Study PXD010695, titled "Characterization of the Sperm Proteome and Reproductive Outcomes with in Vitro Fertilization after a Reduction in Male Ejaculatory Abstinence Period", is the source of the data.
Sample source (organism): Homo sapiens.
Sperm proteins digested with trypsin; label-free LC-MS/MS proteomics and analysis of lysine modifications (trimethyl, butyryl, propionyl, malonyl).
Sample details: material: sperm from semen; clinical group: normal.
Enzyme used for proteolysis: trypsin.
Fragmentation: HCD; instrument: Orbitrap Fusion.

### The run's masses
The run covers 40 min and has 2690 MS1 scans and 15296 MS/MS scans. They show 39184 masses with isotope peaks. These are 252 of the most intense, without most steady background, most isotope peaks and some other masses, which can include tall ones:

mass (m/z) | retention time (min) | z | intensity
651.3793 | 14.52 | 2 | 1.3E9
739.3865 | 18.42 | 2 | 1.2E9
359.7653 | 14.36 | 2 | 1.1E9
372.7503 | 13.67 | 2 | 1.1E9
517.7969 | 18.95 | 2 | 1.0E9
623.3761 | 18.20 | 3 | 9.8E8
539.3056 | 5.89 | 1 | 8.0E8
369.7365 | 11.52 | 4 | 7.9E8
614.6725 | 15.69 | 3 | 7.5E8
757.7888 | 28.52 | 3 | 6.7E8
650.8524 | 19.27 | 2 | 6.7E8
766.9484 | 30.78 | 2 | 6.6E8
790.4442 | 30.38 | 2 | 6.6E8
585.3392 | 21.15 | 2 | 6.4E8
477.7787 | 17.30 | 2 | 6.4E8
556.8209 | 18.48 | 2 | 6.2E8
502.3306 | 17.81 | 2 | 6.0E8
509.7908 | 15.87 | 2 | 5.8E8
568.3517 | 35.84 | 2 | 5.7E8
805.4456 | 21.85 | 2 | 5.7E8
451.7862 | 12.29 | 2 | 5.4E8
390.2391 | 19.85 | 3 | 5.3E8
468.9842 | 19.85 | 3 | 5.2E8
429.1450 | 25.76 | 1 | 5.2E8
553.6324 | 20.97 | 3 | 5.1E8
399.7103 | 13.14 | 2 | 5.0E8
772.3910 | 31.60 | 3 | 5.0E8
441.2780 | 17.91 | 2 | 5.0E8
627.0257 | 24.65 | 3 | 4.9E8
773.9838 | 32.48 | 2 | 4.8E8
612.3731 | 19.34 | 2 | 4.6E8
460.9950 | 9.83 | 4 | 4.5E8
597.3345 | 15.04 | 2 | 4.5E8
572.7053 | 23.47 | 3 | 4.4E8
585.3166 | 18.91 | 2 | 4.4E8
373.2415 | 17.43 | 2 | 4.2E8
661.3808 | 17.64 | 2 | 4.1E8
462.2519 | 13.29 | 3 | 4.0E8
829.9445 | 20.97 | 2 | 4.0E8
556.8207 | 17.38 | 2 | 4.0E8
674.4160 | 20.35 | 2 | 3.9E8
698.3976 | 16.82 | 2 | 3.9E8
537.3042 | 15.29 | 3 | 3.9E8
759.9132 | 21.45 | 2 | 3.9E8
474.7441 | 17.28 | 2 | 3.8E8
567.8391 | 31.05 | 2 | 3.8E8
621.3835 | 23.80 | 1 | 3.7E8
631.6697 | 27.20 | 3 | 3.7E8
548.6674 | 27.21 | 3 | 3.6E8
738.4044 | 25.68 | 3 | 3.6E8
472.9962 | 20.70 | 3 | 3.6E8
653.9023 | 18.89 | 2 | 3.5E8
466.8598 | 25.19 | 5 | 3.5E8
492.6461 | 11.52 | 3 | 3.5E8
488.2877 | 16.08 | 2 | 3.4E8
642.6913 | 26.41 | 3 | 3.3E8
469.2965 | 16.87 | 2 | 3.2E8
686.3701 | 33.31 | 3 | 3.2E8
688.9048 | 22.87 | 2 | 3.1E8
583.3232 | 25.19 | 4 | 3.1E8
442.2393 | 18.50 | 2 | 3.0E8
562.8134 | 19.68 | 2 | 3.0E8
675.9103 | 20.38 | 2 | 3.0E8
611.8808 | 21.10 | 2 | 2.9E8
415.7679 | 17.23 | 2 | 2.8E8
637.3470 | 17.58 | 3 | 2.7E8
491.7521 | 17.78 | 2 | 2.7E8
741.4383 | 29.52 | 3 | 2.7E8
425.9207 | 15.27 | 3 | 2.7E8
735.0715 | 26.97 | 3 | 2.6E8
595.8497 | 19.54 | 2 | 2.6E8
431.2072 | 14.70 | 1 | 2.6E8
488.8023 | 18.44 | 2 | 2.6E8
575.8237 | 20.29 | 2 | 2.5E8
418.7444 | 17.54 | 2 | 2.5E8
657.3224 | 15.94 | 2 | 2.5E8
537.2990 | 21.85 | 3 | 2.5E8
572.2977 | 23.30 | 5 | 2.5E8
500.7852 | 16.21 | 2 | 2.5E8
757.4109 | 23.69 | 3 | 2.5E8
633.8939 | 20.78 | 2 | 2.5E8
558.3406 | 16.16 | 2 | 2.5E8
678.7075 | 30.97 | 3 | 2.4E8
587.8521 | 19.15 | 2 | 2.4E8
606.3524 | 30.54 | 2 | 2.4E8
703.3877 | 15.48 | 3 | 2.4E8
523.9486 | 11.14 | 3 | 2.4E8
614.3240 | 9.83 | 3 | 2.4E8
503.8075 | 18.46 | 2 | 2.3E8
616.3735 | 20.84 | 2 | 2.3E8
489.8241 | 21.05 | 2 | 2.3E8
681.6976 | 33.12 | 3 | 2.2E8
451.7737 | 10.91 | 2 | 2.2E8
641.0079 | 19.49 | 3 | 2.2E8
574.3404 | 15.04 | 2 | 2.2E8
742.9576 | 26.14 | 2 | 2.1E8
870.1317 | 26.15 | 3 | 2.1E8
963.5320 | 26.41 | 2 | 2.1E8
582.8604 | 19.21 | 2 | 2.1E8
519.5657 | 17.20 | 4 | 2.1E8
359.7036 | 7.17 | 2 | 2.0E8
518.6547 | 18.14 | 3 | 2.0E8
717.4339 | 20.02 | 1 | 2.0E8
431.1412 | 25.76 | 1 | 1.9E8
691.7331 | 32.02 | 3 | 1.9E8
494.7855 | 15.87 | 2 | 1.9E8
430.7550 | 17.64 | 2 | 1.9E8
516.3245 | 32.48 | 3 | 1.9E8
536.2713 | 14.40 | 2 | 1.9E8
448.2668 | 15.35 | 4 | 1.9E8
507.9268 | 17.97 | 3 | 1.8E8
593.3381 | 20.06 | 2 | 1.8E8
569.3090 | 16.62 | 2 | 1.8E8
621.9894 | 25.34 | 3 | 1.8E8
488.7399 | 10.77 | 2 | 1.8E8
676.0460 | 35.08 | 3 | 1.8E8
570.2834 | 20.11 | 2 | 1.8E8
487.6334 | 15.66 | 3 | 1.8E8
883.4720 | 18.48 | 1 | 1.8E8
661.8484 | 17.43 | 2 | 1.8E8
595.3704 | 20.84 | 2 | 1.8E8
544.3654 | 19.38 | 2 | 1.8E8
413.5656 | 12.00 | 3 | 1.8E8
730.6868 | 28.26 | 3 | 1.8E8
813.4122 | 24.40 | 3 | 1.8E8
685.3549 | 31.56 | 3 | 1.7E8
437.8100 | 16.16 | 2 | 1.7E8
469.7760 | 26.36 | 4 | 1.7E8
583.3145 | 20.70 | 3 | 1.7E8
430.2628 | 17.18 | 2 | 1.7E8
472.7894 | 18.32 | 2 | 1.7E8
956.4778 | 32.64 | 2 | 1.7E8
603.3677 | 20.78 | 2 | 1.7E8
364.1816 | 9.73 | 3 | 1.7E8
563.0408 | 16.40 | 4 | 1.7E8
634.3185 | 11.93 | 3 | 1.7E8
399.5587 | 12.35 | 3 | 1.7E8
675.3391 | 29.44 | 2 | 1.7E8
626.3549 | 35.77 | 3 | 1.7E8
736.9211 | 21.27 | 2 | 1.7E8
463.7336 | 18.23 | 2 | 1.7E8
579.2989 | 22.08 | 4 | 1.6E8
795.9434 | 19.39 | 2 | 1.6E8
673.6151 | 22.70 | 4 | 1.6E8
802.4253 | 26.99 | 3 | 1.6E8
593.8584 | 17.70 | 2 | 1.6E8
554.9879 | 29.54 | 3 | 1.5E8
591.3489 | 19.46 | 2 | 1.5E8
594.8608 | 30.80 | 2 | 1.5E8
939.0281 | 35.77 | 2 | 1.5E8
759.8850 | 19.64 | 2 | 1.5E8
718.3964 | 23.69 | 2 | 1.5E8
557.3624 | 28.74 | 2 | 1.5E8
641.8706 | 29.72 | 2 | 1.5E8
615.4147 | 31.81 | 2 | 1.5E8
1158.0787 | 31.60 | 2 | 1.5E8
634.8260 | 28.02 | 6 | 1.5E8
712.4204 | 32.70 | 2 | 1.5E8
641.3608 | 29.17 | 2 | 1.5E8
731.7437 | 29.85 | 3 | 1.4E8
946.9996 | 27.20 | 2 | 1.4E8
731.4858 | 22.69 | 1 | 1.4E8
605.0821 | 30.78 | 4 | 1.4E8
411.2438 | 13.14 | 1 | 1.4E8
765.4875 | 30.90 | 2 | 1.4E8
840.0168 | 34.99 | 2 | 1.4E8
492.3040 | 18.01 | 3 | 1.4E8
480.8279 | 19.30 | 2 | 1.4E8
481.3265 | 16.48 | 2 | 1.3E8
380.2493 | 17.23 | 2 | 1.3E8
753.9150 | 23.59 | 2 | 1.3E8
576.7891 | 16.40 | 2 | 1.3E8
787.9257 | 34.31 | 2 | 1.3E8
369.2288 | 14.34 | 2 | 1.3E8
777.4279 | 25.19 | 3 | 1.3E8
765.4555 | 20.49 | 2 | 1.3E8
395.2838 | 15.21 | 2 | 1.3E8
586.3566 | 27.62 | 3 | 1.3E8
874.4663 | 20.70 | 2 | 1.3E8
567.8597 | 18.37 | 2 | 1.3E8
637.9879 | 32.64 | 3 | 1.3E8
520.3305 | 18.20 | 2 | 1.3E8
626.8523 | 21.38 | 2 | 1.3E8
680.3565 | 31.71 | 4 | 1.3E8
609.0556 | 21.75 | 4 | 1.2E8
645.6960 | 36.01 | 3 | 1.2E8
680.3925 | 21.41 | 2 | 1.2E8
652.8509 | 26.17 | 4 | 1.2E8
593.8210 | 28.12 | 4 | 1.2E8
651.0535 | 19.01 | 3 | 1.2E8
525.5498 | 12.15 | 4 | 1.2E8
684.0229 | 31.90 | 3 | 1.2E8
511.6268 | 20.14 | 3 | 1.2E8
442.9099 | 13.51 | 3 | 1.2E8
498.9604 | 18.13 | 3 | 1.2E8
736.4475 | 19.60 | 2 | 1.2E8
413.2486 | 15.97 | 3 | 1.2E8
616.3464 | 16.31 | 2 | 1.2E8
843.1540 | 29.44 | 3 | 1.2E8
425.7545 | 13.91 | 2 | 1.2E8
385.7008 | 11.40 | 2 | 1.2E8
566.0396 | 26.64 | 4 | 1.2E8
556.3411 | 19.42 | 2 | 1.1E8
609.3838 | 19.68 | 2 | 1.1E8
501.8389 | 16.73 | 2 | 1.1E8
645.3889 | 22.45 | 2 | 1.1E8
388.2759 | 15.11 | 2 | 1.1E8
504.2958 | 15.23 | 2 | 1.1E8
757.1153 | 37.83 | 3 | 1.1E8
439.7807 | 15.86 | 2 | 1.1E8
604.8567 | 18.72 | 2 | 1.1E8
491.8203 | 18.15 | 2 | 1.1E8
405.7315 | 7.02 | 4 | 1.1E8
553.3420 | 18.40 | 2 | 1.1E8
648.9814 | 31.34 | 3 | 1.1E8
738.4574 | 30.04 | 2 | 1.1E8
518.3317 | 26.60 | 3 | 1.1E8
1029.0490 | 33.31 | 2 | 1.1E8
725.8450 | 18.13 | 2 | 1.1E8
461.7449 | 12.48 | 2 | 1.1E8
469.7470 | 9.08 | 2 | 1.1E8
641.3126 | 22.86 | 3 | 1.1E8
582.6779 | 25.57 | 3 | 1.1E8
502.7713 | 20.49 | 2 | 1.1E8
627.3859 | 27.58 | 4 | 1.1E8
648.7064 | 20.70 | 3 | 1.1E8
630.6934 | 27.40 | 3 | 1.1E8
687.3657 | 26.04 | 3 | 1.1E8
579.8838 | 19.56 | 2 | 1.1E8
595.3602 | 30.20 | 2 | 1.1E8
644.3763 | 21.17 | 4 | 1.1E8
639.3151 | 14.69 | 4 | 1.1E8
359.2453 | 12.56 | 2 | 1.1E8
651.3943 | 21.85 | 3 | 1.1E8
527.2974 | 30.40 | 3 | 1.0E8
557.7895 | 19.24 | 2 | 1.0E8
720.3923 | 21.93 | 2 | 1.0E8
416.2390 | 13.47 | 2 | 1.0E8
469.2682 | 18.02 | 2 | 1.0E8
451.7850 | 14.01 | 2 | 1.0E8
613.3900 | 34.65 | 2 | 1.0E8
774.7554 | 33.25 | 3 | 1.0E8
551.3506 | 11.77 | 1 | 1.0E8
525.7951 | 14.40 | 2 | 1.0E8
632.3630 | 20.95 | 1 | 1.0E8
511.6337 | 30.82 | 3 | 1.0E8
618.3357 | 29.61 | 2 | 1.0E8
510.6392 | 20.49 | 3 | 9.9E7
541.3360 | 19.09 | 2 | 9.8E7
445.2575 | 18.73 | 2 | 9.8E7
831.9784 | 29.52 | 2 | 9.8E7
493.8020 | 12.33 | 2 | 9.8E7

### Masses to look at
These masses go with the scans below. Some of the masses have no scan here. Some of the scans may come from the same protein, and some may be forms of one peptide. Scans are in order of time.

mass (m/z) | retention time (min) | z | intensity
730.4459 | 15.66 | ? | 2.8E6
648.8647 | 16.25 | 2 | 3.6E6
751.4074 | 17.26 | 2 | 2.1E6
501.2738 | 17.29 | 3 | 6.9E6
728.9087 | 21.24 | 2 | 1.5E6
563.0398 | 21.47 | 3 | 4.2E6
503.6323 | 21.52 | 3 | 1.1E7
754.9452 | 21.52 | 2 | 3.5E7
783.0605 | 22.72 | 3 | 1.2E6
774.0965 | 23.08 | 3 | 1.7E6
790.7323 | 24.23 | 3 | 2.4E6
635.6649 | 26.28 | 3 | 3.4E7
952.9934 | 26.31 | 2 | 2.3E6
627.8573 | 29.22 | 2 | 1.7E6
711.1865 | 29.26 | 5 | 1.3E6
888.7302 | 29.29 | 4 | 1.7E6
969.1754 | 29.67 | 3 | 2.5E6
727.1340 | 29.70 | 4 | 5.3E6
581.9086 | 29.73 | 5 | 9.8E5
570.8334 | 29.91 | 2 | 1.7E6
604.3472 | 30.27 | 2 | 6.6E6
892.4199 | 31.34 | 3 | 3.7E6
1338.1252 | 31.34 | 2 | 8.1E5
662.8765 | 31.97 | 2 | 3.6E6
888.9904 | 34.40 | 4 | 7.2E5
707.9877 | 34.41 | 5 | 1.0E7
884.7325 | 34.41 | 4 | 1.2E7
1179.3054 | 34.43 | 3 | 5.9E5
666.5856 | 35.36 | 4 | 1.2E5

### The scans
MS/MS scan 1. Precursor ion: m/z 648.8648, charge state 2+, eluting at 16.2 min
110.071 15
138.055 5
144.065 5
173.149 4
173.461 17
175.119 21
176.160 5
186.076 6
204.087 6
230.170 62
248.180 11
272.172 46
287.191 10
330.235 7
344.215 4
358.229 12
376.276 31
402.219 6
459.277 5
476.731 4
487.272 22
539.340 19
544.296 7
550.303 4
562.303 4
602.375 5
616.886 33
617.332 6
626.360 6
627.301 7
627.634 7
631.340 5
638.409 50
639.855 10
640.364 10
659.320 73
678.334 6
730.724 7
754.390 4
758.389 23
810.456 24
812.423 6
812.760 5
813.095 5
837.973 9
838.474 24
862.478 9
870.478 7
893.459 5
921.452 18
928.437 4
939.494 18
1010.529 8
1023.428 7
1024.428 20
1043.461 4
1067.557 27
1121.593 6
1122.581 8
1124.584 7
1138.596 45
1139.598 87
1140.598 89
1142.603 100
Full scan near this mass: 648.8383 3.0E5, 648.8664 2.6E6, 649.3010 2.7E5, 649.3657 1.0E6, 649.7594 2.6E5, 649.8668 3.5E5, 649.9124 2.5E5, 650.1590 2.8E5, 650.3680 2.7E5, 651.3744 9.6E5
Match: [+229.1629]-GAEGDVYK[+229.1629]
Estimated probability: 0.99
Other candidates: none close
Annotated peaks:
659.320: b5
230.170: intact tag
638.409: y3
376.276: y1
810.456: y5
758.389: b6
487.272: b3
539.340: y2
939.494: y6
921.452: b7
358.229: b2
287.191: b1
639.855: precursor-H2O²⁺
1010.529: y7
330.235: a2
544.296: b4
459.277: a3
893.459: a7

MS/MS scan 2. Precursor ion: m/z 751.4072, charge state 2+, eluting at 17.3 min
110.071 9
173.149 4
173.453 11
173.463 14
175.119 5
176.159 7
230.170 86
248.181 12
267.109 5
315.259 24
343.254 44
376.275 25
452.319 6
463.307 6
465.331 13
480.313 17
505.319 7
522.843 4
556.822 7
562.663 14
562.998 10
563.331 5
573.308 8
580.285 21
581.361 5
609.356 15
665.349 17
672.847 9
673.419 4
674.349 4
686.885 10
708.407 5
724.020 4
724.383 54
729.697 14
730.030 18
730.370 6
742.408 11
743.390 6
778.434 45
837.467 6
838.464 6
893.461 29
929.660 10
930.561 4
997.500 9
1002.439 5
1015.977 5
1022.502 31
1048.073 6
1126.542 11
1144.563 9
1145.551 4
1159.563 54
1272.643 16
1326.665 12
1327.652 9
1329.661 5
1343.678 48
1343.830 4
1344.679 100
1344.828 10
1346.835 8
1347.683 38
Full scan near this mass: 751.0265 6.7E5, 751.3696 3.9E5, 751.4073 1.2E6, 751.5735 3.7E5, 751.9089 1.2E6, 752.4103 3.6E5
Match: [+229.1629]-LHEDLC[+57.0215]EK[+229.1629]
Estimated probability: 0.99
Other candidates: none close
Annotated peaks:
230.170: intact tag
1159.563: y7
724.383: b4
778.434: y4
343.254: b1
1022.502: y6
893.461: y5
376.275: y1
315.259: a1
580.285: y7²⁺
665.349: y3
480.313: b2
609.356: b3
1126.542: b7
742.408: precursor-H2O²⁺
997.500: b6
110.071: imm. H
505.319: y2
452.319: a2
838.464: b5 M+1
837.467: b5
581.361: a3
267.109: int HE

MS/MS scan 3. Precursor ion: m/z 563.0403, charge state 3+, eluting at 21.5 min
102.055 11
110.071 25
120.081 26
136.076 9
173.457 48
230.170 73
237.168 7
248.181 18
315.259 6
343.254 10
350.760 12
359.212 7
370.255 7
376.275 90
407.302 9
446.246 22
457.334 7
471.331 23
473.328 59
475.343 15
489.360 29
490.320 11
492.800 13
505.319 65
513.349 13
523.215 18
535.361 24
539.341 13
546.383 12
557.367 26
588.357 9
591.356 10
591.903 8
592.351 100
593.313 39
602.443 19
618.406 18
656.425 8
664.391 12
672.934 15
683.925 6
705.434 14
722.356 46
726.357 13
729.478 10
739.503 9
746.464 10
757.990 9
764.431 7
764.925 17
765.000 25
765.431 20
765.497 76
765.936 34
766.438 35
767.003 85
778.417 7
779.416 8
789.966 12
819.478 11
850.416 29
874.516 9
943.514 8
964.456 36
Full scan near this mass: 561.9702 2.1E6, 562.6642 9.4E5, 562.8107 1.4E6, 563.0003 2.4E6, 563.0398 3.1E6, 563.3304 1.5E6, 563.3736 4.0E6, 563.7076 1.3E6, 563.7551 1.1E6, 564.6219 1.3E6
Match: [+229.1629]-IK[+229.1629]IQQIEK[+229.1629]
Estimated probability: 0.99
Other candidates: none close
Annotated peaks:
376.275: y1
230.170: intact tag
505.319: y2
557.367: precursor-NH3³⁺
535.361: b5²⁺
471.331: b4²⁺
618.406: y3
672.934: y7²⁺
350.760: b2²⁺
102.055: imm. E
343.254: b1
746.464: y4
407.302: b3²⁺
874.516: y5
656.425: b7²⁺
591.903: b6²⁺
315.259: a1

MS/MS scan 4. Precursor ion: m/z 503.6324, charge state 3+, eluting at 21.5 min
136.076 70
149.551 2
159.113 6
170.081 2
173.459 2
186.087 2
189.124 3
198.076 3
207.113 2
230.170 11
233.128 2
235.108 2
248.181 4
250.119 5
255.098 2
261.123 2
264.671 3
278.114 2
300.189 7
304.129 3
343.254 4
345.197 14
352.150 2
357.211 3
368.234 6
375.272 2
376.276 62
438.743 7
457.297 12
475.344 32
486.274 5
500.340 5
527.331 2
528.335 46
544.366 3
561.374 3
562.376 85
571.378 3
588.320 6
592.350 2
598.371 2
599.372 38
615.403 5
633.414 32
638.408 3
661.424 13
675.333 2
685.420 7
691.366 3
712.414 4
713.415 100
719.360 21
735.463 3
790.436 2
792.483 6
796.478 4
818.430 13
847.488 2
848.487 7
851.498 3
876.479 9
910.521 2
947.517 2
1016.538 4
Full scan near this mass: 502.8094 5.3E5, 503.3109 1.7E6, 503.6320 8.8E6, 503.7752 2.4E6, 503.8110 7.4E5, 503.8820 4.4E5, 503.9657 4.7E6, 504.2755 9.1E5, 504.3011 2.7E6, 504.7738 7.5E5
Match: [+229.1629]-INAANYASVK[+229.1629]
Estimated probability: 0.99
Other candidates: none close
Annotated peaks:
713.415: b5
562.376: y3
136.076: imm. Y
376.276: y1
528.335: b3
599.372: b4
475.344: y2
633.414: y4
457.297: b2
230.170: intact tag
876.479: b6
848.487: a6
685.420: a5
250.119: int NY-CO
500.340: a3
615.403: y4-H2O
796.478: y5
343.254: b1
1016.538: b8-H2O
571.378: a4
544.366: y3-H2O
207.113: int YA-CO
186.087: int NA
947.517: b7
278.114: int NY
235.108: int YA
910.521: y6

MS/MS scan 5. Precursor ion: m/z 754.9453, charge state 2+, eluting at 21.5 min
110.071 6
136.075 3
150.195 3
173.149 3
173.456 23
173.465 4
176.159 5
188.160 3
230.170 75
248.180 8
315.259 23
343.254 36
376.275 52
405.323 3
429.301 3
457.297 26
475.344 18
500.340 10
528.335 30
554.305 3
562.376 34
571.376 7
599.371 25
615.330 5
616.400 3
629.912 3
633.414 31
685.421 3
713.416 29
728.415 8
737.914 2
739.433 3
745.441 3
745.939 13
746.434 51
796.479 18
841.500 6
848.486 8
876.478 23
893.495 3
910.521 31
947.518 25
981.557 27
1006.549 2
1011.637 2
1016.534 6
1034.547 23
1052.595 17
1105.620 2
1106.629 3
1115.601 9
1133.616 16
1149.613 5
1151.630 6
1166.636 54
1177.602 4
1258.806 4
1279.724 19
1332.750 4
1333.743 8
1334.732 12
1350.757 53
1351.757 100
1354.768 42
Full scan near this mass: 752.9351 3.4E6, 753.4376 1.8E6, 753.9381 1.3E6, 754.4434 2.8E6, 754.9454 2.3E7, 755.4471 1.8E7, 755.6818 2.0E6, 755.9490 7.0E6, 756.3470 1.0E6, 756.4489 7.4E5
The same neutral mass as scan 4, in a different charge state and at about the same time. The peaks in common include scan 4's b6, b7, y1, y2, y3, y4, y5 and y6.
Match: [+229.1629]-INAANYASVK[+229.1629]
Estimated probability: 0.99
Other candidates: none close
Annotated peaks:
230.170: intact tag
1166.636: y9
376.275: y1
746.434: precursor-NH3²⁺
343.254: b1
562.376: y3
633.414: y4
910.521: y6
528.335: b3
713.416: b5
981.557: y7
457.297: b2
947.518: b7
599.371: b4
315.259: a1
876.478: b6
1034.547: b8
796.479: y5
475.344: y2
1052.595: y8
1133.616: b9
745.939: precursor-H2O²⁺
500.340: a3
1115.601: b9-H2O
848.486: a6
571.376: a4
1016.534: b8-H2O
1149.613: y9-NH3
685.421: a5
136.075: imm. Y
1106.629: a9 M+1
429.301: a2
893.495: y6-NH3
1006.549: a8
1105.620: a9

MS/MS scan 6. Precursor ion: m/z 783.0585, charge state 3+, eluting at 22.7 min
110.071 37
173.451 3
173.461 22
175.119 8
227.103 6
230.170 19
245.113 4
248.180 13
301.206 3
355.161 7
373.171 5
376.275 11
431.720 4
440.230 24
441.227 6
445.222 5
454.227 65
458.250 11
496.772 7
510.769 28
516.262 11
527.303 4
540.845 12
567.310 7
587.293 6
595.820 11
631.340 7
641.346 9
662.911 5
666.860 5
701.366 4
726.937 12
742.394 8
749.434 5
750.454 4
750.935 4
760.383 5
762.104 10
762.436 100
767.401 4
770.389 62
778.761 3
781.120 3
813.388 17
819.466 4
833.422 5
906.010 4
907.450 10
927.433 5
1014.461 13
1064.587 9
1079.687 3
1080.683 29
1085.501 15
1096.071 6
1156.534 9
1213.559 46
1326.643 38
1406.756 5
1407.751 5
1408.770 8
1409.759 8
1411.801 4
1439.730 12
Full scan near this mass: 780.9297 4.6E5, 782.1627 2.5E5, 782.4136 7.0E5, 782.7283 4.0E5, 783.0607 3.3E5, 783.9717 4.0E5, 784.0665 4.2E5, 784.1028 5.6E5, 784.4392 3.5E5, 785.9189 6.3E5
Match: [+229.1629]-APENEHLLGAASNPEEPWR at M+1
Estimated probability: 0.99
Other candidates: none close
Annotated peaks:
454.227: b6²⁺
770.389: b5
1213.559: y11
1326.643: y12
110.071: imm. H
510.769: b7²⁺
230.170: intact tag
813.388: y6
1085.501: y9
1014.461: y8
1439.730: y13
595.820: b9²⁺
458.250: y3
907.450: b6
1156.534: y10
641.346: b4
742.394: a5
175.119: y1
567.310: b8²⁺
631.340: b10²⁺
227.103: int PE
587.293: y4
441.227: y3-NH3
927.433: y7
445.222: b6-H2O²⁺
666.860: b11²⁺
527.303: b3
767.401: b13²⁺
701.366: b12-H2O²⁺
301.206: b1

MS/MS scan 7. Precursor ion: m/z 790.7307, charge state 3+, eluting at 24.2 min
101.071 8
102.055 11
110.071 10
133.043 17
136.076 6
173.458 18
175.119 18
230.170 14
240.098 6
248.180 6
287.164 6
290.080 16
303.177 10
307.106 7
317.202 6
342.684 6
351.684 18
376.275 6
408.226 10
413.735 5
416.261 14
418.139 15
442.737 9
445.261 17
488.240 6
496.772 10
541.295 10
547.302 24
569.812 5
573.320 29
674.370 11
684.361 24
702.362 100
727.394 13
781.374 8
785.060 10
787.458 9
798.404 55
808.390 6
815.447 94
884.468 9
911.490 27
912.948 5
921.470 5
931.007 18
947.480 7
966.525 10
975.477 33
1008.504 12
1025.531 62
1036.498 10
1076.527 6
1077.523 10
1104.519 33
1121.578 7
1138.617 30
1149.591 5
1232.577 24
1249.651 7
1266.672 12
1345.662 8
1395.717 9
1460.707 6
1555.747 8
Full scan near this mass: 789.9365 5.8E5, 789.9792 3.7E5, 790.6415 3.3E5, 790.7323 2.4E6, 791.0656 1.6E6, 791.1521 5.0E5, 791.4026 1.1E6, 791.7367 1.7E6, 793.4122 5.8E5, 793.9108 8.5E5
Match: [+229.1629]-SQQEIC[+57.0215]EQLNINHMIQR
Estimated probability: 0.99
Other candidates: none close
Annotated peaks:
702.362: b4
815.447: b5
1025.531: y8
798.404: y6
975.477: b6
1104.519: b7
1138.617: y9
573.320: b3
911.490: y7
684.361: y5
1232.577: b8
547.302: y4
175.119: y1
133.043: imm. C(cam)
445.261: b2
290.080: int C[+57.0215]E
418.139: int C[+57.0215]EQ
230.170: intact tag
416.261: y3
1266.672: y10
1008.504: y8-NH3
102.055: imm. E
674.370: a4
110.071: imm. H
303.177: y2
785.060: precursor-NH3³⁺
1395.717: y11
1555.747: y12
101.071: imm. Q
1345.662: b9
781.374: y6-NH3
947.480: a6
1249.651: y10-NH3
1121.578: y9-NH3
1076.527: a7
342.684: y5²⁺
317.202: b1
569.812: y9²⁺

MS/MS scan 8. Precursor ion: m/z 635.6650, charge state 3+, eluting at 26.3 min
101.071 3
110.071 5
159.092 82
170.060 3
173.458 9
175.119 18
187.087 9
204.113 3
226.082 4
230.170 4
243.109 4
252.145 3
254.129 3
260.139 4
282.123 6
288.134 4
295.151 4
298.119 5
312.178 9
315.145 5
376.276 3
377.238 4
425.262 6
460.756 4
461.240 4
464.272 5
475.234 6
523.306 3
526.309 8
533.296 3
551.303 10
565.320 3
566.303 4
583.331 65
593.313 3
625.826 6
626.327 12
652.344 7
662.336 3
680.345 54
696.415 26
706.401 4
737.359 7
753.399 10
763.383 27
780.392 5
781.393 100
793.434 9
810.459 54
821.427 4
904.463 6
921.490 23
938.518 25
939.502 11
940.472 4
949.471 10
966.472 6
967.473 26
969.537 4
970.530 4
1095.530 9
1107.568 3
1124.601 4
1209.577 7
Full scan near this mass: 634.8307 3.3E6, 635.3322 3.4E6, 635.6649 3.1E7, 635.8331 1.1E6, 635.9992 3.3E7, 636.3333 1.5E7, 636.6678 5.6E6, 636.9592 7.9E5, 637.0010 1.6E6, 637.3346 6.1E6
Match: [+229.1629]-FSSETWQNLGTLHR
Estimated probability: 0.99
Other candidates: none close
Annotated peaks:
781.393: b5
159.092: imm. W
583.331: y5
680.345: b4
810.459: y7
763.383: b5-H2O
696.415: y6
967.473: b6
938.518: y8
921.490: y8-NH3
175.119: y1
949.471: b6-H2O
753.399: a5
551.303: b3
1095.530: b7
793.434: y7-NH3
312.178: y2
526.309: y4
1209.577: b8
425.262: y3
464.272: b2
110.071: imm. H
315.145: int WQ
295.151: y2-NH3
460.756: y8-H2O²⁺
230.170: intact tag
566.303: y5-NH3
377.238: b1
243.109: int QN
260.139: int TW-CO
288.134: int TW
1124.601: y9
662.336: b4-H2O
101.071: imm. Q
523.306: a3
533.296: b3-H2O
1107.568: y9-NH3
565.320: y5-H2O

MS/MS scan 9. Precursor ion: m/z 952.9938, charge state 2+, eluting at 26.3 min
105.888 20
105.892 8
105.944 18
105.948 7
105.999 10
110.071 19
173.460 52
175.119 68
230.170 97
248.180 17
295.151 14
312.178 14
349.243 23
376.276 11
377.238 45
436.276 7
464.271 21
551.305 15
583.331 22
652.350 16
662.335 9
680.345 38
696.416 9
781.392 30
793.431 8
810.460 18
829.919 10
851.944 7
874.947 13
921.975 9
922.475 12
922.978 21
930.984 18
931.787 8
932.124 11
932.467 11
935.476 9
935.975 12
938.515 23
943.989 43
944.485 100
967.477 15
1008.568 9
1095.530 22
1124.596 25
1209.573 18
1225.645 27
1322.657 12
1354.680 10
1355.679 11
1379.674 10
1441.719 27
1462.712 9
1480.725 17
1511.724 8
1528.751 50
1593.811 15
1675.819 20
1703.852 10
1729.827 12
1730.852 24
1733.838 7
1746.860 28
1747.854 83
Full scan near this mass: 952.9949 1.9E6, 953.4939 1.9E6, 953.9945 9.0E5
The same neutral mass as scan 8, at another charge and at about the same time. Shared peaks include scan 8's b8, y1, y2, y5, y6, y7, y8 and y9.
Match: [+229.1629]-FSSETWQNLGTLHR
Estimated probability: 0.99
Other candidates: none close
Annotated peaks:
944.485: precursor-NH3²⁺
230.170: intact tag
175.119: y1
1528.751: y13
377.238: b1
943.989: precursor-H2O²⁺
680.345: b4
781.392: b5
1225.645: y10
1441.719: y12
1124.596: y9
349.243: a1
938.515: y8
583.331: y5
1095.530: b7
464.271: b2
110.071: imm. H
1209.573: b8
810.460: y7
1480.725: b11
652.350: a4
1593.811: b12
551.305: b3
967.477: b6
312.178: y2
295.151: y2-NH3
1322.657: b9
1355.679: y11 M+1
1354.680: y11
1379.674: b10
696.416: y6
1462.712: b11-H2O
662.335: b4-H2O
1511.724: y13-NH3
793.431: y7-NH3
436.276: a2

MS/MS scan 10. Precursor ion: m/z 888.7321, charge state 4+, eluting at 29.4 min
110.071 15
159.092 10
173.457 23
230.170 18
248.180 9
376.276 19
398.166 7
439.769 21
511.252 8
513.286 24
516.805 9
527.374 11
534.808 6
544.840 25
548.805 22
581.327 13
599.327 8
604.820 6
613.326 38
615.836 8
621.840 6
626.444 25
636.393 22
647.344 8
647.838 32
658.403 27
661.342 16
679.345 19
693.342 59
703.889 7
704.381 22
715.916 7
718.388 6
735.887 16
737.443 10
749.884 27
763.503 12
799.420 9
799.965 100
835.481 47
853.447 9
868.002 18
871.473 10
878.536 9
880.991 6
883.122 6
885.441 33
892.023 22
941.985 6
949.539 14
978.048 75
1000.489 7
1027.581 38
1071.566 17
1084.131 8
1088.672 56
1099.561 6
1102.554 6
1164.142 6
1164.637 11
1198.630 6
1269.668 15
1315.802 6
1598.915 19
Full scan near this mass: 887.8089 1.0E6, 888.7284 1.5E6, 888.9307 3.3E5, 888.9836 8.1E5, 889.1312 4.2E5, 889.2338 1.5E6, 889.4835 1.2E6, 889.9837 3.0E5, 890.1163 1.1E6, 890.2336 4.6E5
Match: [+229.1629]-LALVHDM[+15.9949]AEC[+57.0215]IVGDIAPADNIPK[+229.1629]EEK[+229.1629]
Estimated probability: 0.99
Other candidates: none close
Annotated peaks:
799.965: y10²⁺
978.048: y14²⁺
693.342: b10²⁺
1088.672: y5
835.481: y11²⁺
613.326: b9²⁺
1027.581: y15²⁺
885.441: b14²⁺
749.884: b11²⁺
658.403: y7²⁺
544.840: y5²⁺
626.444: b4
513.286: b7²⁺
892.023: y12²⁺
548.805: b8²⁺
439.769: b6²⁺
376.276: y1
1598.915: y10
230.170: intact tag
110.071: imm. H
949.539: y13²⁺
763.503: b5
527.374: b3
1164.637: y17²⁺ M+1
878.536: b6
799.420: b12²⁺
1084.131: y16²⁺
511.252: int PADNI
715.916: y8²⁺
398.166: int PADN
941.985: b15²⁺
1164.142: y17²⁺
1315.802: y7

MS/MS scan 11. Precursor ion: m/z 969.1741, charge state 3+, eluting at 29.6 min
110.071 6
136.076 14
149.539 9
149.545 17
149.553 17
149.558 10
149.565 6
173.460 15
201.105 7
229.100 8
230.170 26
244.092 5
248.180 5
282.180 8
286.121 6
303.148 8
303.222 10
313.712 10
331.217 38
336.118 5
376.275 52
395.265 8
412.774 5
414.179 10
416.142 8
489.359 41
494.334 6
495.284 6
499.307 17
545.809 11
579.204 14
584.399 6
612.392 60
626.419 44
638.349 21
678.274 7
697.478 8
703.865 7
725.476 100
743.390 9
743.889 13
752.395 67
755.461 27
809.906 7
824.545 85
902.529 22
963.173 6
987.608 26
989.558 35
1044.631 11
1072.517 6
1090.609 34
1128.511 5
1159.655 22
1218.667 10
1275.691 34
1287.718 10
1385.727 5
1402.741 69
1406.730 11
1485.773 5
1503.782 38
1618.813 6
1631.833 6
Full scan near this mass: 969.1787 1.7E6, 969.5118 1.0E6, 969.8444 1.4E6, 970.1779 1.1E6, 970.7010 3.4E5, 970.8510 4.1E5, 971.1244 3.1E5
Match: [+229.1629]-TPALIVYGDQDPMGQTSFEHLK[+229.1629]
Estimated probability: 0.99
Other candidates: none close
Annotated peaks:
725.476: b5
824.545: b6
1402.741: b11
752.395: y11²⁺
612.392: b4
376.275: y1
626.419: y3
489.359: y2
331.217: b1
1503.782: y11
989.558: y6
1090.609: y7
1275.691: y9
755.461: y4
230.170: intact tag
987.608: b7
902.529: y5
1159.655: b9
638.349: y9²⁺
499.307: b3
136.076: imm. Y
743.889: y11-H2O²⁺ M+1
545.809: y7²⁺
1044.631: b8
1406.730: y10
414.179: int FEH
1218.667: y8
1287.718: b10
303.222: a1
313.712: y3²⁺
743.390: y11-H2O²⁺
229.100: int PM
282.180: int PAL
416.142: int GDQD
395.265: int PALI
697.478: a5
809.906: y12²⁺
201.105: int PM-CO
703.865: y10²⁺
110.071: imm. H
963.173: precursor-H2O³⁺
286.121: int PMG
584.399: a4
1618.813: y12
494.334: int PALIV
495.284: y6²⁺
1485.773: y11-H2O
244.092: int DQ
336.118: int YGD

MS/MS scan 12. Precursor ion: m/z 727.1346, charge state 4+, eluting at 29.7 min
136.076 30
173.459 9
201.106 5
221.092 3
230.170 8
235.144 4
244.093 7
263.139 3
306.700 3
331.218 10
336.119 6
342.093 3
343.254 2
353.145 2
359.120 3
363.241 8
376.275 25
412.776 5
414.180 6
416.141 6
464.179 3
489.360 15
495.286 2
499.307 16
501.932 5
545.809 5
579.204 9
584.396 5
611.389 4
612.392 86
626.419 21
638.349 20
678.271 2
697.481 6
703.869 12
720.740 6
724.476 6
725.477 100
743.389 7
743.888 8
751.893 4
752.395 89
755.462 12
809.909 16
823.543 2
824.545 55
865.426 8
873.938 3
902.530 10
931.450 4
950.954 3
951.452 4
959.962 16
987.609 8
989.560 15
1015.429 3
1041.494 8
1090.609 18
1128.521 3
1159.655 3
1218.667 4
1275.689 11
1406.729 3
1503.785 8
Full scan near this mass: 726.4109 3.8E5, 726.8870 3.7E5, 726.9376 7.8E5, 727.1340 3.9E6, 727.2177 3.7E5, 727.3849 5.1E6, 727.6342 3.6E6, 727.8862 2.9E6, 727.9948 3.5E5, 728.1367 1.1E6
The same neutral mass as scan 11, at another charge and at about the same time. Recurring here: scan 11's y8, y9, y9²⁺, y10, y10²⁺, y11, y11²⁺ and y12²⁺.
Match: [+229.1629]-TPALIVYGDQDPMGQTSFEHLK[+229.1629]
Estimated probability: 0.99
Other candidates: none close
Annotated peaks:
725.477: b5
752.395: y11²⁺
612.392: b4
824.545: b6
136.076: imm. Y
376.275: y1
626.419: y3
638.349: y9²⁺
1090.609: y7
499.307: b3
959.962: y15²⁺
809.909: y12²⁺
989.560: y6
489.360: y2
703.869: y10²⁺
755.462: y4
1275.689: y9
331.218: b1
902.530: y5
1041.494: y16²⁺
230.170: intact tag
865.426: y13-NH3²⁺
743.888: y11-NH3²⁺
987.609: b7
1503.785: y11
244.093: int DQ
743.389: y11-H2O²⁺
697.481: a5
414.180: int FEH
336.119: int YGD
416.141: int GDQD
545.809: y7²⁺
584.396: a4
501.932: y11³⁺
951.452: y15-NH3²⁺
235.144: int VY-CO
931.450: y14²⁺
1218.667: y8
1159.655: b9
464.179: int YGDQ
359.120: int DQD
221.092: int YG
1406.729: y10
873.938: y13²⁺
950.954: y15-H2O²⁺
263.139: int VY
495.286: y6²⁺

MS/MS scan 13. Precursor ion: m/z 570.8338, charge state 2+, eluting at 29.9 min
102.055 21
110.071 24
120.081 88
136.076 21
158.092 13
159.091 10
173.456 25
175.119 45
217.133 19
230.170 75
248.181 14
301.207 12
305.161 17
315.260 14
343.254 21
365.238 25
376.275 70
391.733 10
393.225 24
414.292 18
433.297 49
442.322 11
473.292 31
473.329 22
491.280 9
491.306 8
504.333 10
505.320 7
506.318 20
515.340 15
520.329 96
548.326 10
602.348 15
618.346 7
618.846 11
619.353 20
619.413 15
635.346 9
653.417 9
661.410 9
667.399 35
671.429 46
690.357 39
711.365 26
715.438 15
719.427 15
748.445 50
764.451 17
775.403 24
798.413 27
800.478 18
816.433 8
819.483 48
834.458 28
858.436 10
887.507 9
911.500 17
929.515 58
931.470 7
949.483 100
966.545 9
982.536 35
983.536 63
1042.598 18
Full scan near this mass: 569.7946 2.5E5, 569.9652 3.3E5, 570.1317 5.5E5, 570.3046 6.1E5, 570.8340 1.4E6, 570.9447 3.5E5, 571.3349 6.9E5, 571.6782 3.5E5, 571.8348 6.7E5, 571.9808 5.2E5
Match: [+229.1629]-LYLEAFR
Estimated probability: 0.99
Other candidates: none close
Annotated peaks:
120.081: imm. F
230.170: intact tag
748.445: b4
819.483: b5
175.119: y1
798.413: y6
393.225: y3
136.076: imm. Y
343.254: b1
102.055: imm. E
506.318: b2
305.161: y2-NH3
315.260: a1
158.092: y1-NH3
966.545: b6
635.346: y5
Probably co-isolated: [+229.1629]-AITGFDDPFSGK[+229.1629] (3+, m/z 571.65): y1 376.275, b2 414.292, y2 433.297, b3 515.340, y3 520.329, y4 667.399, b5 719.427, y5 764.451, b6 834.458, b7 949.483

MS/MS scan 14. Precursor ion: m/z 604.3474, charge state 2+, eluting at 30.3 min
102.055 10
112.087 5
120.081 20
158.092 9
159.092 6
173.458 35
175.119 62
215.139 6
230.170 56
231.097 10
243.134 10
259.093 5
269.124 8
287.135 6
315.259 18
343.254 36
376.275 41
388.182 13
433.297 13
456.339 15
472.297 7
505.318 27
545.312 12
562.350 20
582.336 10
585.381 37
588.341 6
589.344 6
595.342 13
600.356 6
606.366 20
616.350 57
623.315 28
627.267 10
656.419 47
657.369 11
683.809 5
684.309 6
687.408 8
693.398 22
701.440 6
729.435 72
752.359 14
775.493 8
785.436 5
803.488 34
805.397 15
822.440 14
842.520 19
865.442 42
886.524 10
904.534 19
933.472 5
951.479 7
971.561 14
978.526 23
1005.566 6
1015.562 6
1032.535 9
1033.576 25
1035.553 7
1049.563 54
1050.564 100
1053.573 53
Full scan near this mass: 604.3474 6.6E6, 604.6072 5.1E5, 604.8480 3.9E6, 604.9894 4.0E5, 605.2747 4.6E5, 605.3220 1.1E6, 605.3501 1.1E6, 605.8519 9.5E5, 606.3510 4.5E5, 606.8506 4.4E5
Match: [+229.1629]-LLEAFTER
Estimated probability: 0.99
Other candidates: none close
Annotated peaks:
175.119: y1
230.170: intact tag
656.419: b4
865.442: y7
585.381: b3
343.254: b1
803.488: b5
623.315: y5
1033.576: b7
120.081: imm. F
904.534: b6
315.259: a1
456.339: b2
752.359: y6
388.182: y3-NH3
595.342: precursor-H2O²⁺
886.524: b6-H2O
102.055: imm. E
158.092: y1-NH3
775.493: a5
1015.562: b7-H2O
287.135: y2-NH3
112.087: imm. R-NH3

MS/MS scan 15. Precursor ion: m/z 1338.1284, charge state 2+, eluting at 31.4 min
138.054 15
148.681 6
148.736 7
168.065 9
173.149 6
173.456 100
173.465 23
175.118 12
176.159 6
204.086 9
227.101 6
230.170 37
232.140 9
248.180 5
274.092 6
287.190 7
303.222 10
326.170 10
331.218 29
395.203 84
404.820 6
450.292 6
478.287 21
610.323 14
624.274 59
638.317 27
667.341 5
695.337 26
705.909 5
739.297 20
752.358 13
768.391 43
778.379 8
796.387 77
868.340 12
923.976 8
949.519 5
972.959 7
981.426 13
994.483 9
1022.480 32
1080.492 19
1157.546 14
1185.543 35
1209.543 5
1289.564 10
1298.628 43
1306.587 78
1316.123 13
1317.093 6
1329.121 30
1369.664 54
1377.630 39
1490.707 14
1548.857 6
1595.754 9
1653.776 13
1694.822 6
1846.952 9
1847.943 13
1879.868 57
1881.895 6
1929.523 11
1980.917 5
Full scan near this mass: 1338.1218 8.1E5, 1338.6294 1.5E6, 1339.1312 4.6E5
Match: [+229.1629]-TFC[+57.0215]GTPEYLAPEVLEDNDYGR
Estimated probability: 0.99
Other candidates: none close
Annotated peaks:
395.203: y3
1306.587: y11
796.387: b5
624.274: y5
1879.868: y16
1369.664: b10
768.391: a5
1298.628: b9
1377.630: y12
230.170: intact tag
1185.543: b8
1022.480: b7
1329.121: precursor-H2O²⁺
331.218: b1
638.317: b3
695.337: b4
478.287: b2
739.297: y6
1080.492: y9
1157.546: a8
1490.707: y13
610.323: a3
1653.776: y14
981.426: y8
868.340: y7
175.118: y1
1289.564: y11-NH3
326.170: int PEV
303.222: a1
994.483: a7
1595.754: b12
232.140: y2
778.379: b5-H2O
227.101: int PE
450.292: a2
1694.822: b13
1209.543: y10
1980.917: y17
667.341: a4

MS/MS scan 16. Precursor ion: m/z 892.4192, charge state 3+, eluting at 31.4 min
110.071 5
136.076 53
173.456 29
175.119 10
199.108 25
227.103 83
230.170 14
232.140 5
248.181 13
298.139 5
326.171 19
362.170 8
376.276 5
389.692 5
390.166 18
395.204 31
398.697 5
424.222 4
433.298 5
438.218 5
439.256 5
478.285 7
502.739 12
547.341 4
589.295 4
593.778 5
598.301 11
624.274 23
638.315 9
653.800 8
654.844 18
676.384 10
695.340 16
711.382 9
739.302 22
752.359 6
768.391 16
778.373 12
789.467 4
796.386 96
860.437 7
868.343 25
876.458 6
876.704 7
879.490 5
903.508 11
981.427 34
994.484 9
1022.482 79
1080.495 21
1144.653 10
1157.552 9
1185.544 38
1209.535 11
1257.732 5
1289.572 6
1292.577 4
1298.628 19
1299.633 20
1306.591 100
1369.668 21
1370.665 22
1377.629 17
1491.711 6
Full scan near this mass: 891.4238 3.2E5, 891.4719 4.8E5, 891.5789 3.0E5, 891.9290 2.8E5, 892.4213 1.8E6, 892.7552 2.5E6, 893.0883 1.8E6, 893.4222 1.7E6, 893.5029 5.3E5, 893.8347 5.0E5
Same neutral mass as scan 15, at another charge and at about the same time. The peaks in common include that scan's y5, y6, y7, y8, y9, y10, y11 and y12.
Match: [+229.1629]-TFC[+57.0215]GTPEYLAPEVLEDNDYGR
Estimated probability: 0.99
Other candidates: none close
Annotated peaks:
1306.591: y11
796.386: b5
227.103: int PE
1022.482: b7
136.076: imm. Y
1185.544: b8
981.427: y8
395.204: y3
868.343: y7
199.108: int TP
624.274: y5
739.302: y6
1370.665: b10 M+1
1080.495: y9
1369.668: b10
1299.633: b9 M+1
1298.628: b9
326.171: int PEV
390.166: int PEY
1377.629: y12
695.340: b4
768.391: a5
230.170: intact tag
778.373: b5-H2O
1209.535: y10
175.119: y1
1157.552: a8
994.484: a7
638.315: b3
653.800: y11²⁺
478.285: b2
1289.572: y11-NH3
232.140: y2
439.256: int PEVL
298.139: int APE

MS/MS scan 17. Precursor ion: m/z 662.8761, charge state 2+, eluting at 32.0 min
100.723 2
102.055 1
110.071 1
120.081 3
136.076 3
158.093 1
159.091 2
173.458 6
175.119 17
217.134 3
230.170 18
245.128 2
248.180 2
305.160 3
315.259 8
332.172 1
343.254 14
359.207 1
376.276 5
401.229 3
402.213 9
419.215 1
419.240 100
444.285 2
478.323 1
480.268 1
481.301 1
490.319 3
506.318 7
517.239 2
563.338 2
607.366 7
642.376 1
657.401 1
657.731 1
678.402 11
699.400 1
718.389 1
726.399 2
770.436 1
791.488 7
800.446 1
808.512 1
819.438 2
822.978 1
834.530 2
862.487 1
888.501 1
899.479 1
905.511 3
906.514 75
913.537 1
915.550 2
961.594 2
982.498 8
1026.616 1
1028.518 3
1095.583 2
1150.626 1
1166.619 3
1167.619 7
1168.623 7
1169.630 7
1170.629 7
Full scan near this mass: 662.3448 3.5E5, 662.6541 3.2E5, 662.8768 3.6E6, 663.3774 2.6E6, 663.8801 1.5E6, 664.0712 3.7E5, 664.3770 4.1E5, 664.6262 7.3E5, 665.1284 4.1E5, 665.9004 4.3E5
Match: [+229.1629]-IYTALDPFR
Estimated probability: 0.99
Other candidates: none close
Annotated peaks:
419.240: y3
906.514: b6
230.170: intact tag
175.119: y1
343.254: b1
678.402: b4
402.213: y3-NH3
315.259: a1
982.498: y8
607.366: b3
506.318: b2
791.488: b5
120.081: imm. F
401.229: y3-H2O
305.160: y2-NH3
136.076: imm. Y
217.134: int PF-CO
245.128: int PF
819.438: y7
517.239: y4-NH3
718.389: y6
1150.626: b8
158.093: y1-NH3
888.501: b6-H2O
478.323: a2

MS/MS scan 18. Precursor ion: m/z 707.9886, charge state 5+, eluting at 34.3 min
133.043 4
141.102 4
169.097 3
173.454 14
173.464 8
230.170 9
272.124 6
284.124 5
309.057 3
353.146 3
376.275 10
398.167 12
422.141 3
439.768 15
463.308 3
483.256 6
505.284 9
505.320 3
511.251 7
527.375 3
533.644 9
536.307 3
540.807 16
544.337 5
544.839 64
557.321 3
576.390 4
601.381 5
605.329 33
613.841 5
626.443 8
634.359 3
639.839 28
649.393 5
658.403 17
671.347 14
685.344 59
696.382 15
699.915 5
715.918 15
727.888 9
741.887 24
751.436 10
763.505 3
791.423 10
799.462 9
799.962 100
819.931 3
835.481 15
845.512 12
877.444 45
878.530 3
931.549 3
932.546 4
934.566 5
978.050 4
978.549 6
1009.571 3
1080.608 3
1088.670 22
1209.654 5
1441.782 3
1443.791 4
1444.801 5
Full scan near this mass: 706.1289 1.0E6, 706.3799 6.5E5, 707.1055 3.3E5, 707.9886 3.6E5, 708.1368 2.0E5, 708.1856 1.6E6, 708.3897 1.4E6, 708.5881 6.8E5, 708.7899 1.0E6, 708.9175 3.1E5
Against scan 10, the neutral mass is about 15.99 Da lighter. Recurring here: that scan's y1, y5, y5²⁺, y7²⁺, y8²⁺, y10²⁺, y11²⁺ and y14²⁺. Moved by the same mass, divided by the ion's charge: scan 10's b7²⁺ to 505.284, b8²⁺ to 540.807, b9²⁺ to 605.329, b10²⁺ to 685.344, b11²⁺ to 741.887.
Match: [+229.1629]-LALVHDMAEC[+57.0215]IVGDIAPADNIPK[+229.1629]EEK[+229.1629]
Estimated probability: 0.99
Other candidates: none close
Annotated peaks:
799.962: y10²⁺
544.839: y5²⁺
685.344: b10²⁺
877.444: b14²⁺
605.329: b9²⁺
741.887: b11²⁺
1088.670: y5
658.403: y7²⁺
540.807: b8²⁺
835.481: y11²⁺
439.768: b6²⁺
715.918: y8²⁺
398.167: int PADN
751.436: y9²⁺
791.423: b12²⁺
376.275: y1
533.644: y10³⁺
230.170: intact tag
505.284: b7²⁺
626.443: b4
511.251: int PADNI
978.549: y14²⁺ M+1
272.124: int VGD
284.124: int PAD
601.381: y6²⁺
1209.654: b9
649.393: y7-H2O²⁺
141.102: int AP-CO
978.050: y14²⁺
133.043: imm. C(cam)
1080.608: b8
878.530: b6
819.931: b13²⁺
505.320: y2
169.097: int AP
1009.571: b7
527.375: b3
634.359: y3
763.505: b5
557.321: y11³⁺

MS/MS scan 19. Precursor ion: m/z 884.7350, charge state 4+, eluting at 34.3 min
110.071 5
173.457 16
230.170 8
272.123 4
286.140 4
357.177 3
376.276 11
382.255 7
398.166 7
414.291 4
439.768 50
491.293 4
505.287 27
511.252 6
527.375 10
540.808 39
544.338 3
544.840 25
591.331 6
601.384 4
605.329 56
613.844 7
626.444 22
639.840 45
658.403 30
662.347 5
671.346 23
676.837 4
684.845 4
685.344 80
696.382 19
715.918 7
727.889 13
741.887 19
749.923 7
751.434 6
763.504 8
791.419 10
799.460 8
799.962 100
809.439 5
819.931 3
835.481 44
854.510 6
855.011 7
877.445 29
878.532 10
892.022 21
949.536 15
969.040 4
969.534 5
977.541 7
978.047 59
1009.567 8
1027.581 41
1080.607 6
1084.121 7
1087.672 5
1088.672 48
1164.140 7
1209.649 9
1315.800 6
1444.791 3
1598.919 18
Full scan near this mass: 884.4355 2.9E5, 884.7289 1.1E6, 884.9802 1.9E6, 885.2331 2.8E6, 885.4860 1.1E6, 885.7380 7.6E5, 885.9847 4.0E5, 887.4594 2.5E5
Same neutral mass as scan 18, in a different charge state and at about the same time. Recurring here: scan 18's y5²⁺, y6²⁺, y7²⁺, y8²⁺, y9²⁺, y10²⁺, y11²⁺ and y14²⁺.
Match: [+229.1629]-LALVHDMAEC[+57.0215]IVGDIAPADNIPK[+229.1629]EEK[+229.1629]
Estimated probability: 0.99
Other candidates: none close
Annotated peaks:
799.962: y10²⁺
685.344: b10²⁺
978.047: y14²⁺
605.329: b9²⁺
439.768: b6²⁺
1088.672: y5
835.481: y11²⁺
1027.581: y15²⁺
540.808: b8²⁺
658.403: y7²⁺
877.445: b14²⁺
505.287: b7²⁺
544.840: y5²⁺
626.444: b4
892.022: y12²⁺
741.887: b11²⁺
1598.919: y10
949.536: y13²⁺
376.276: y1
878.532: b6
791.419: b12²⁺
527.375: b3
1209.649: b9
230.170: intact tag
763.504: b5
1009.567: b7
1164.140: y17²⁺
1084.121: y16²⁺
382.255: b5²⁺
715.918: y8²⁺
398.166: int PADN
511.252: int PADNI
1080.607: b8
751.434: y9²⁺
1315.800: y7
110.071: imm. H
969.534: y14-NH3²⁺
286.140: int GDI
969.040: y14-H2O²⁺
414.291: b2
272.123: int VGD
601.384: y6²⁺
357.177: int GDIA
819.931: b13²⁺

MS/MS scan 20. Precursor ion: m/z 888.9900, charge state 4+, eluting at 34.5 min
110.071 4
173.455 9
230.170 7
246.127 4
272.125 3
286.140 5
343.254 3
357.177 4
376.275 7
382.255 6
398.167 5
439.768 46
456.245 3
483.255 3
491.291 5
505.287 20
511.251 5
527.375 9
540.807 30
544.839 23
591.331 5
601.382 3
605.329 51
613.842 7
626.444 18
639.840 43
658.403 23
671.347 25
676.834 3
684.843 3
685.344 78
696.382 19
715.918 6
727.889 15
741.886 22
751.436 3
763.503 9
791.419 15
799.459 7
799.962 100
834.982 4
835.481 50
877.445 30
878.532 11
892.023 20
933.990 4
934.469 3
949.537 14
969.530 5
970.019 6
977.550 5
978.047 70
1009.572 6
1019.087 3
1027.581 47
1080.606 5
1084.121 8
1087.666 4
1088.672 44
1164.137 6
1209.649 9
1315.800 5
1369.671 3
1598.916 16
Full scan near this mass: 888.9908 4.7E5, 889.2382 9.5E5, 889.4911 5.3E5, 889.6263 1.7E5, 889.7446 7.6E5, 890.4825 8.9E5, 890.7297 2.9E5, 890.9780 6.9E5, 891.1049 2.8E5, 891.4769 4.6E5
Match: [+229.1629]-LALVHDMAEC[+57.0215]IVGDIAP[+15.9949]ADNIPK[+229.1629]EEK[+229.1629] at M+1
Estimated probability: 0.90
Other candidates: none close
Annotated peaks:
685.344: b10²⁺
605.329: b9²⁺
439.768: b6²⁺
1088.672: y5
540.807: b8²⁺
877.445: b14²⁺
544.839: y5²⁺
658.403: y7²⁺
741.886: b11²⁺
505.287: b7²⁺
626.444: b4
791.419: b12²⁺
878.532: b6
763.503: b5
527.375: b3
1209.649: b9
376.275: y1
230.170: intact tag
1009.572: b7
382.255: b5²⁺
715.918: y8²⁺
1080.606: b8
1315.800: y7
286.140: int GDI
933.990: b15²⁺
110.071: imm. H
357.177: int GDIA
601.382: y6²⁺
1369.671: b10
751.436: y9²⁺
343.254: b1
272.125: int VGD

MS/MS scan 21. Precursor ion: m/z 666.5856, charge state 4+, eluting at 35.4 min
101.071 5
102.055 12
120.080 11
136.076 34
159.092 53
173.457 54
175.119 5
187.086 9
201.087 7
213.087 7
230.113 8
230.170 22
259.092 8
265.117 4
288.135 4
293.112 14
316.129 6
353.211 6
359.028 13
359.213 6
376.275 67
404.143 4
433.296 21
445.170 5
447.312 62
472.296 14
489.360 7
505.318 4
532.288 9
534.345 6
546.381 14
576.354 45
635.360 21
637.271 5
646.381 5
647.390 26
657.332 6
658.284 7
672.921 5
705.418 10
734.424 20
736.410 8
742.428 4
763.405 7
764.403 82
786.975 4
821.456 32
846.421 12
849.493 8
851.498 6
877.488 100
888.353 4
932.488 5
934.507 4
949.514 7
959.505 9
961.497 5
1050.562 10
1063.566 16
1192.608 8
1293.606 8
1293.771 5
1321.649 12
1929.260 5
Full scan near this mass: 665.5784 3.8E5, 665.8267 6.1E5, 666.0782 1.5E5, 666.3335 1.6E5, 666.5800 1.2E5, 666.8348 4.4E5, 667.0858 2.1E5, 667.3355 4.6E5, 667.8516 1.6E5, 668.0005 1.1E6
Match: [+229.1629]-ELYELWEEYETQSSAEAK[+229.1629]
Estimated probability: 0.99
Other candidates: none close
Annotated peaks:
877.488: b5
764.403: b4
376.275: y1
447.312: y2
159.092: imm. W
576.354: y3
136.076: imm. Y
821.456: y6
647.390: y4
230.170: intact tag
635.360: b3
734.424: y5
1063.566: b6
472.296: b2
293.112: int YE
102.055: imm. E
1321.649: b8
1050.562: y8
1192.608: b7
736.410: a4
849.493: a5
259.092: int EE
230.113: int TQ
949.514: y7
201.087: int AE
359.213: b1
316.129: int WE
932.488: y7-NH3
445.170: int WEE
101.071: imm. Q
265.117: int YE-CO
288.135: int WE-CO

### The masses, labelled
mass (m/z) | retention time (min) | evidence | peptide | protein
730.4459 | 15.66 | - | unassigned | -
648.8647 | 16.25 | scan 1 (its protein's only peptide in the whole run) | [+229.1629]-GAEGDVYK[+229.1629] | DCDC2C (rests on one peptide)
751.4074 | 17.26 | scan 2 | [+229.1629]-LHEDLC[+57.0215]EK[+229.1629] | LRRC47
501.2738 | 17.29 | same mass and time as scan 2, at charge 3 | [+229.1629]-LHEDLC[+57.0215]EK[+229.1629] | LRRC47
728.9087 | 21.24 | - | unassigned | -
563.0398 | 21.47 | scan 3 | [+229.1629]-IK[+229.1629]IQQIEK[+229.1629] | UBE4A
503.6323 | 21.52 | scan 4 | [+229.1629]-INAANYASVK[+229.1629] | ABHD14B
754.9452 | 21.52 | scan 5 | [+229.1629]-INAANYASVK[+229.1629] | ABHD14B
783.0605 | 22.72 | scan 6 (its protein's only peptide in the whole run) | [+229.1629]-APENEHLLGAASNPEEPWR at M+1 | FBXW10 (rests on one peptide)
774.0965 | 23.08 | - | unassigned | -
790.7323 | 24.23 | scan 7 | [+229.1629]-SQQEIC[+57.0215]EQLNINHMIQR | UBE4A
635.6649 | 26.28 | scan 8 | [+229.1629]-FSSETWQNLGTLHR | ABHD14B
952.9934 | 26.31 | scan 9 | [+229.1629]-FSSETWQNLGTLHR | ABHD14B
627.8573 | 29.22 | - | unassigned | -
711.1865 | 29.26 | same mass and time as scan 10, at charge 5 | [+229.1629]-LALVHDM[+15.9949]AEC[+57.0215]IVGDIAPADNIPK[+229.1629]EEK[+229.1629] | HDDC2
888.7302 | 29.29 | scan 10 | [+229.1629]-LALVHDM[+15.9949]AEC[+57.0215]IVGDIAPADNIPK[+229.1629]EEK[+229.1629] | HDDC2
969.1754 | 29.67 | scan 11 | [+229.1629]-TPALIVYGDQDPMGQTSFEHLK[+229.1629] | ABHD14B
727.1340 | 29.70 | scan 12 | [+229.1629]-TPALIVYGDQDPMGQTSFEHLK[+229.1629] | ABHD14B
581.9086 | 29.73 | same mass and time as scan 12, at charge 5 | [+229.1629]-TPALIVYGDQDPMGQTSFEHLK[+229.1629] | ABHD14B
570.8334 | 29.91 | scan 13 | [+229.1629]-LYLEAFR | GBF1
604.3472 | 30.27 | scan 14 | [+229.1629]-LLEAFTER | GBF1
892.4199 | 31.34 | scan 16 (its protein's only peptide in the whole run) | [+229.1629]-TFC[+57.0215]GTPEYLAPEVLEDNDYGR | AKT2 (or a close relative) (rests on one peptide)
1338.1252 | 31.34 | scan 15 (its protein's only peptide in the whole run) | [+229.1629]-TFC[+57.0215]GTPEYLAPEVLEDNDYGR | AKT2 (or a close relative) (rests on one peptide)
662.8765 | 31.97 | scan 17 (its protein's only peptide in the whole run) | [+229.1629]-IYTALDPFR | FBXW10 (rests on one peptide)
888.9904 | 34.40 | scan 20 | [+229.1629]-LALVHDMAEC[+57.0215]IVGDIAP[+15.9949]ADNIPK[+229.1629]EEK[+229.1629] at M+1 | HDDC2
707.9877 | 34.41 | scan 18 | [+229.1629]-LALVHDMAEC[+57.0215]IVGDIAPADNIPK[+229.1629]EEK[+229.1629] | HDDC2
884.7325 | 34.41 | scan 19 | [+229.1629]-LALVHDMAEC[+57.0215]IVGDIAPADNIPK[+229.1629]EEK[+229.1629] | HDDC2
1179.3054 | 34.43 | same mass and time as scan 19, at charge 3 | [+229.1629]-LALVHDMAEC[+57.0215]IVGDIAPADNIPK[+229.1629]EEK[+229.1629] | HDDC2
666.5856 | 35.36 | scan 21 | [+229.1629]-ELYELWEEYETQSSAEAK[+229.1629] | HDDC2

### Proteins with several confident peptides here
- Scans 3 and 7: 2 peptides of Ubiquitin conjugation factor E4 A (UBE4A, Q14139). These scans cover residues 74-90 and 809-816 of its 1066 residues.
- Scans 4, 5, 8, 9, 11 and 12: 3 peptides of Putative protein-lysine deacylase ABHD14B (ABHD14B, Q96IU4). These scans cover residues 43-56 and 142-173 of its 210 residues.
- Scans 6 and 17: 2 peptides of F-box/WD repeat-containing protein 10 (FBXW10, Q5XX13). These scans cover residues 210-228 and 972-980 of its 1052 residues.
- Scans 10, 18, 19, 20 and 21: 2 peptides of 5'-deoxynucleotidase HDDC2 (HDDC2, Q7Z4H3). These scans cover residues 73-98 and 120-137 of its 204 residues.
- Scans 13 and 14: 2 peptides of Golgi-specific brefeldin A-resistance guanine nucleotide exchange factor 1 (GBF1, Q92538). These scans cover residues 785-791 and 802-809 of its 1860 residues.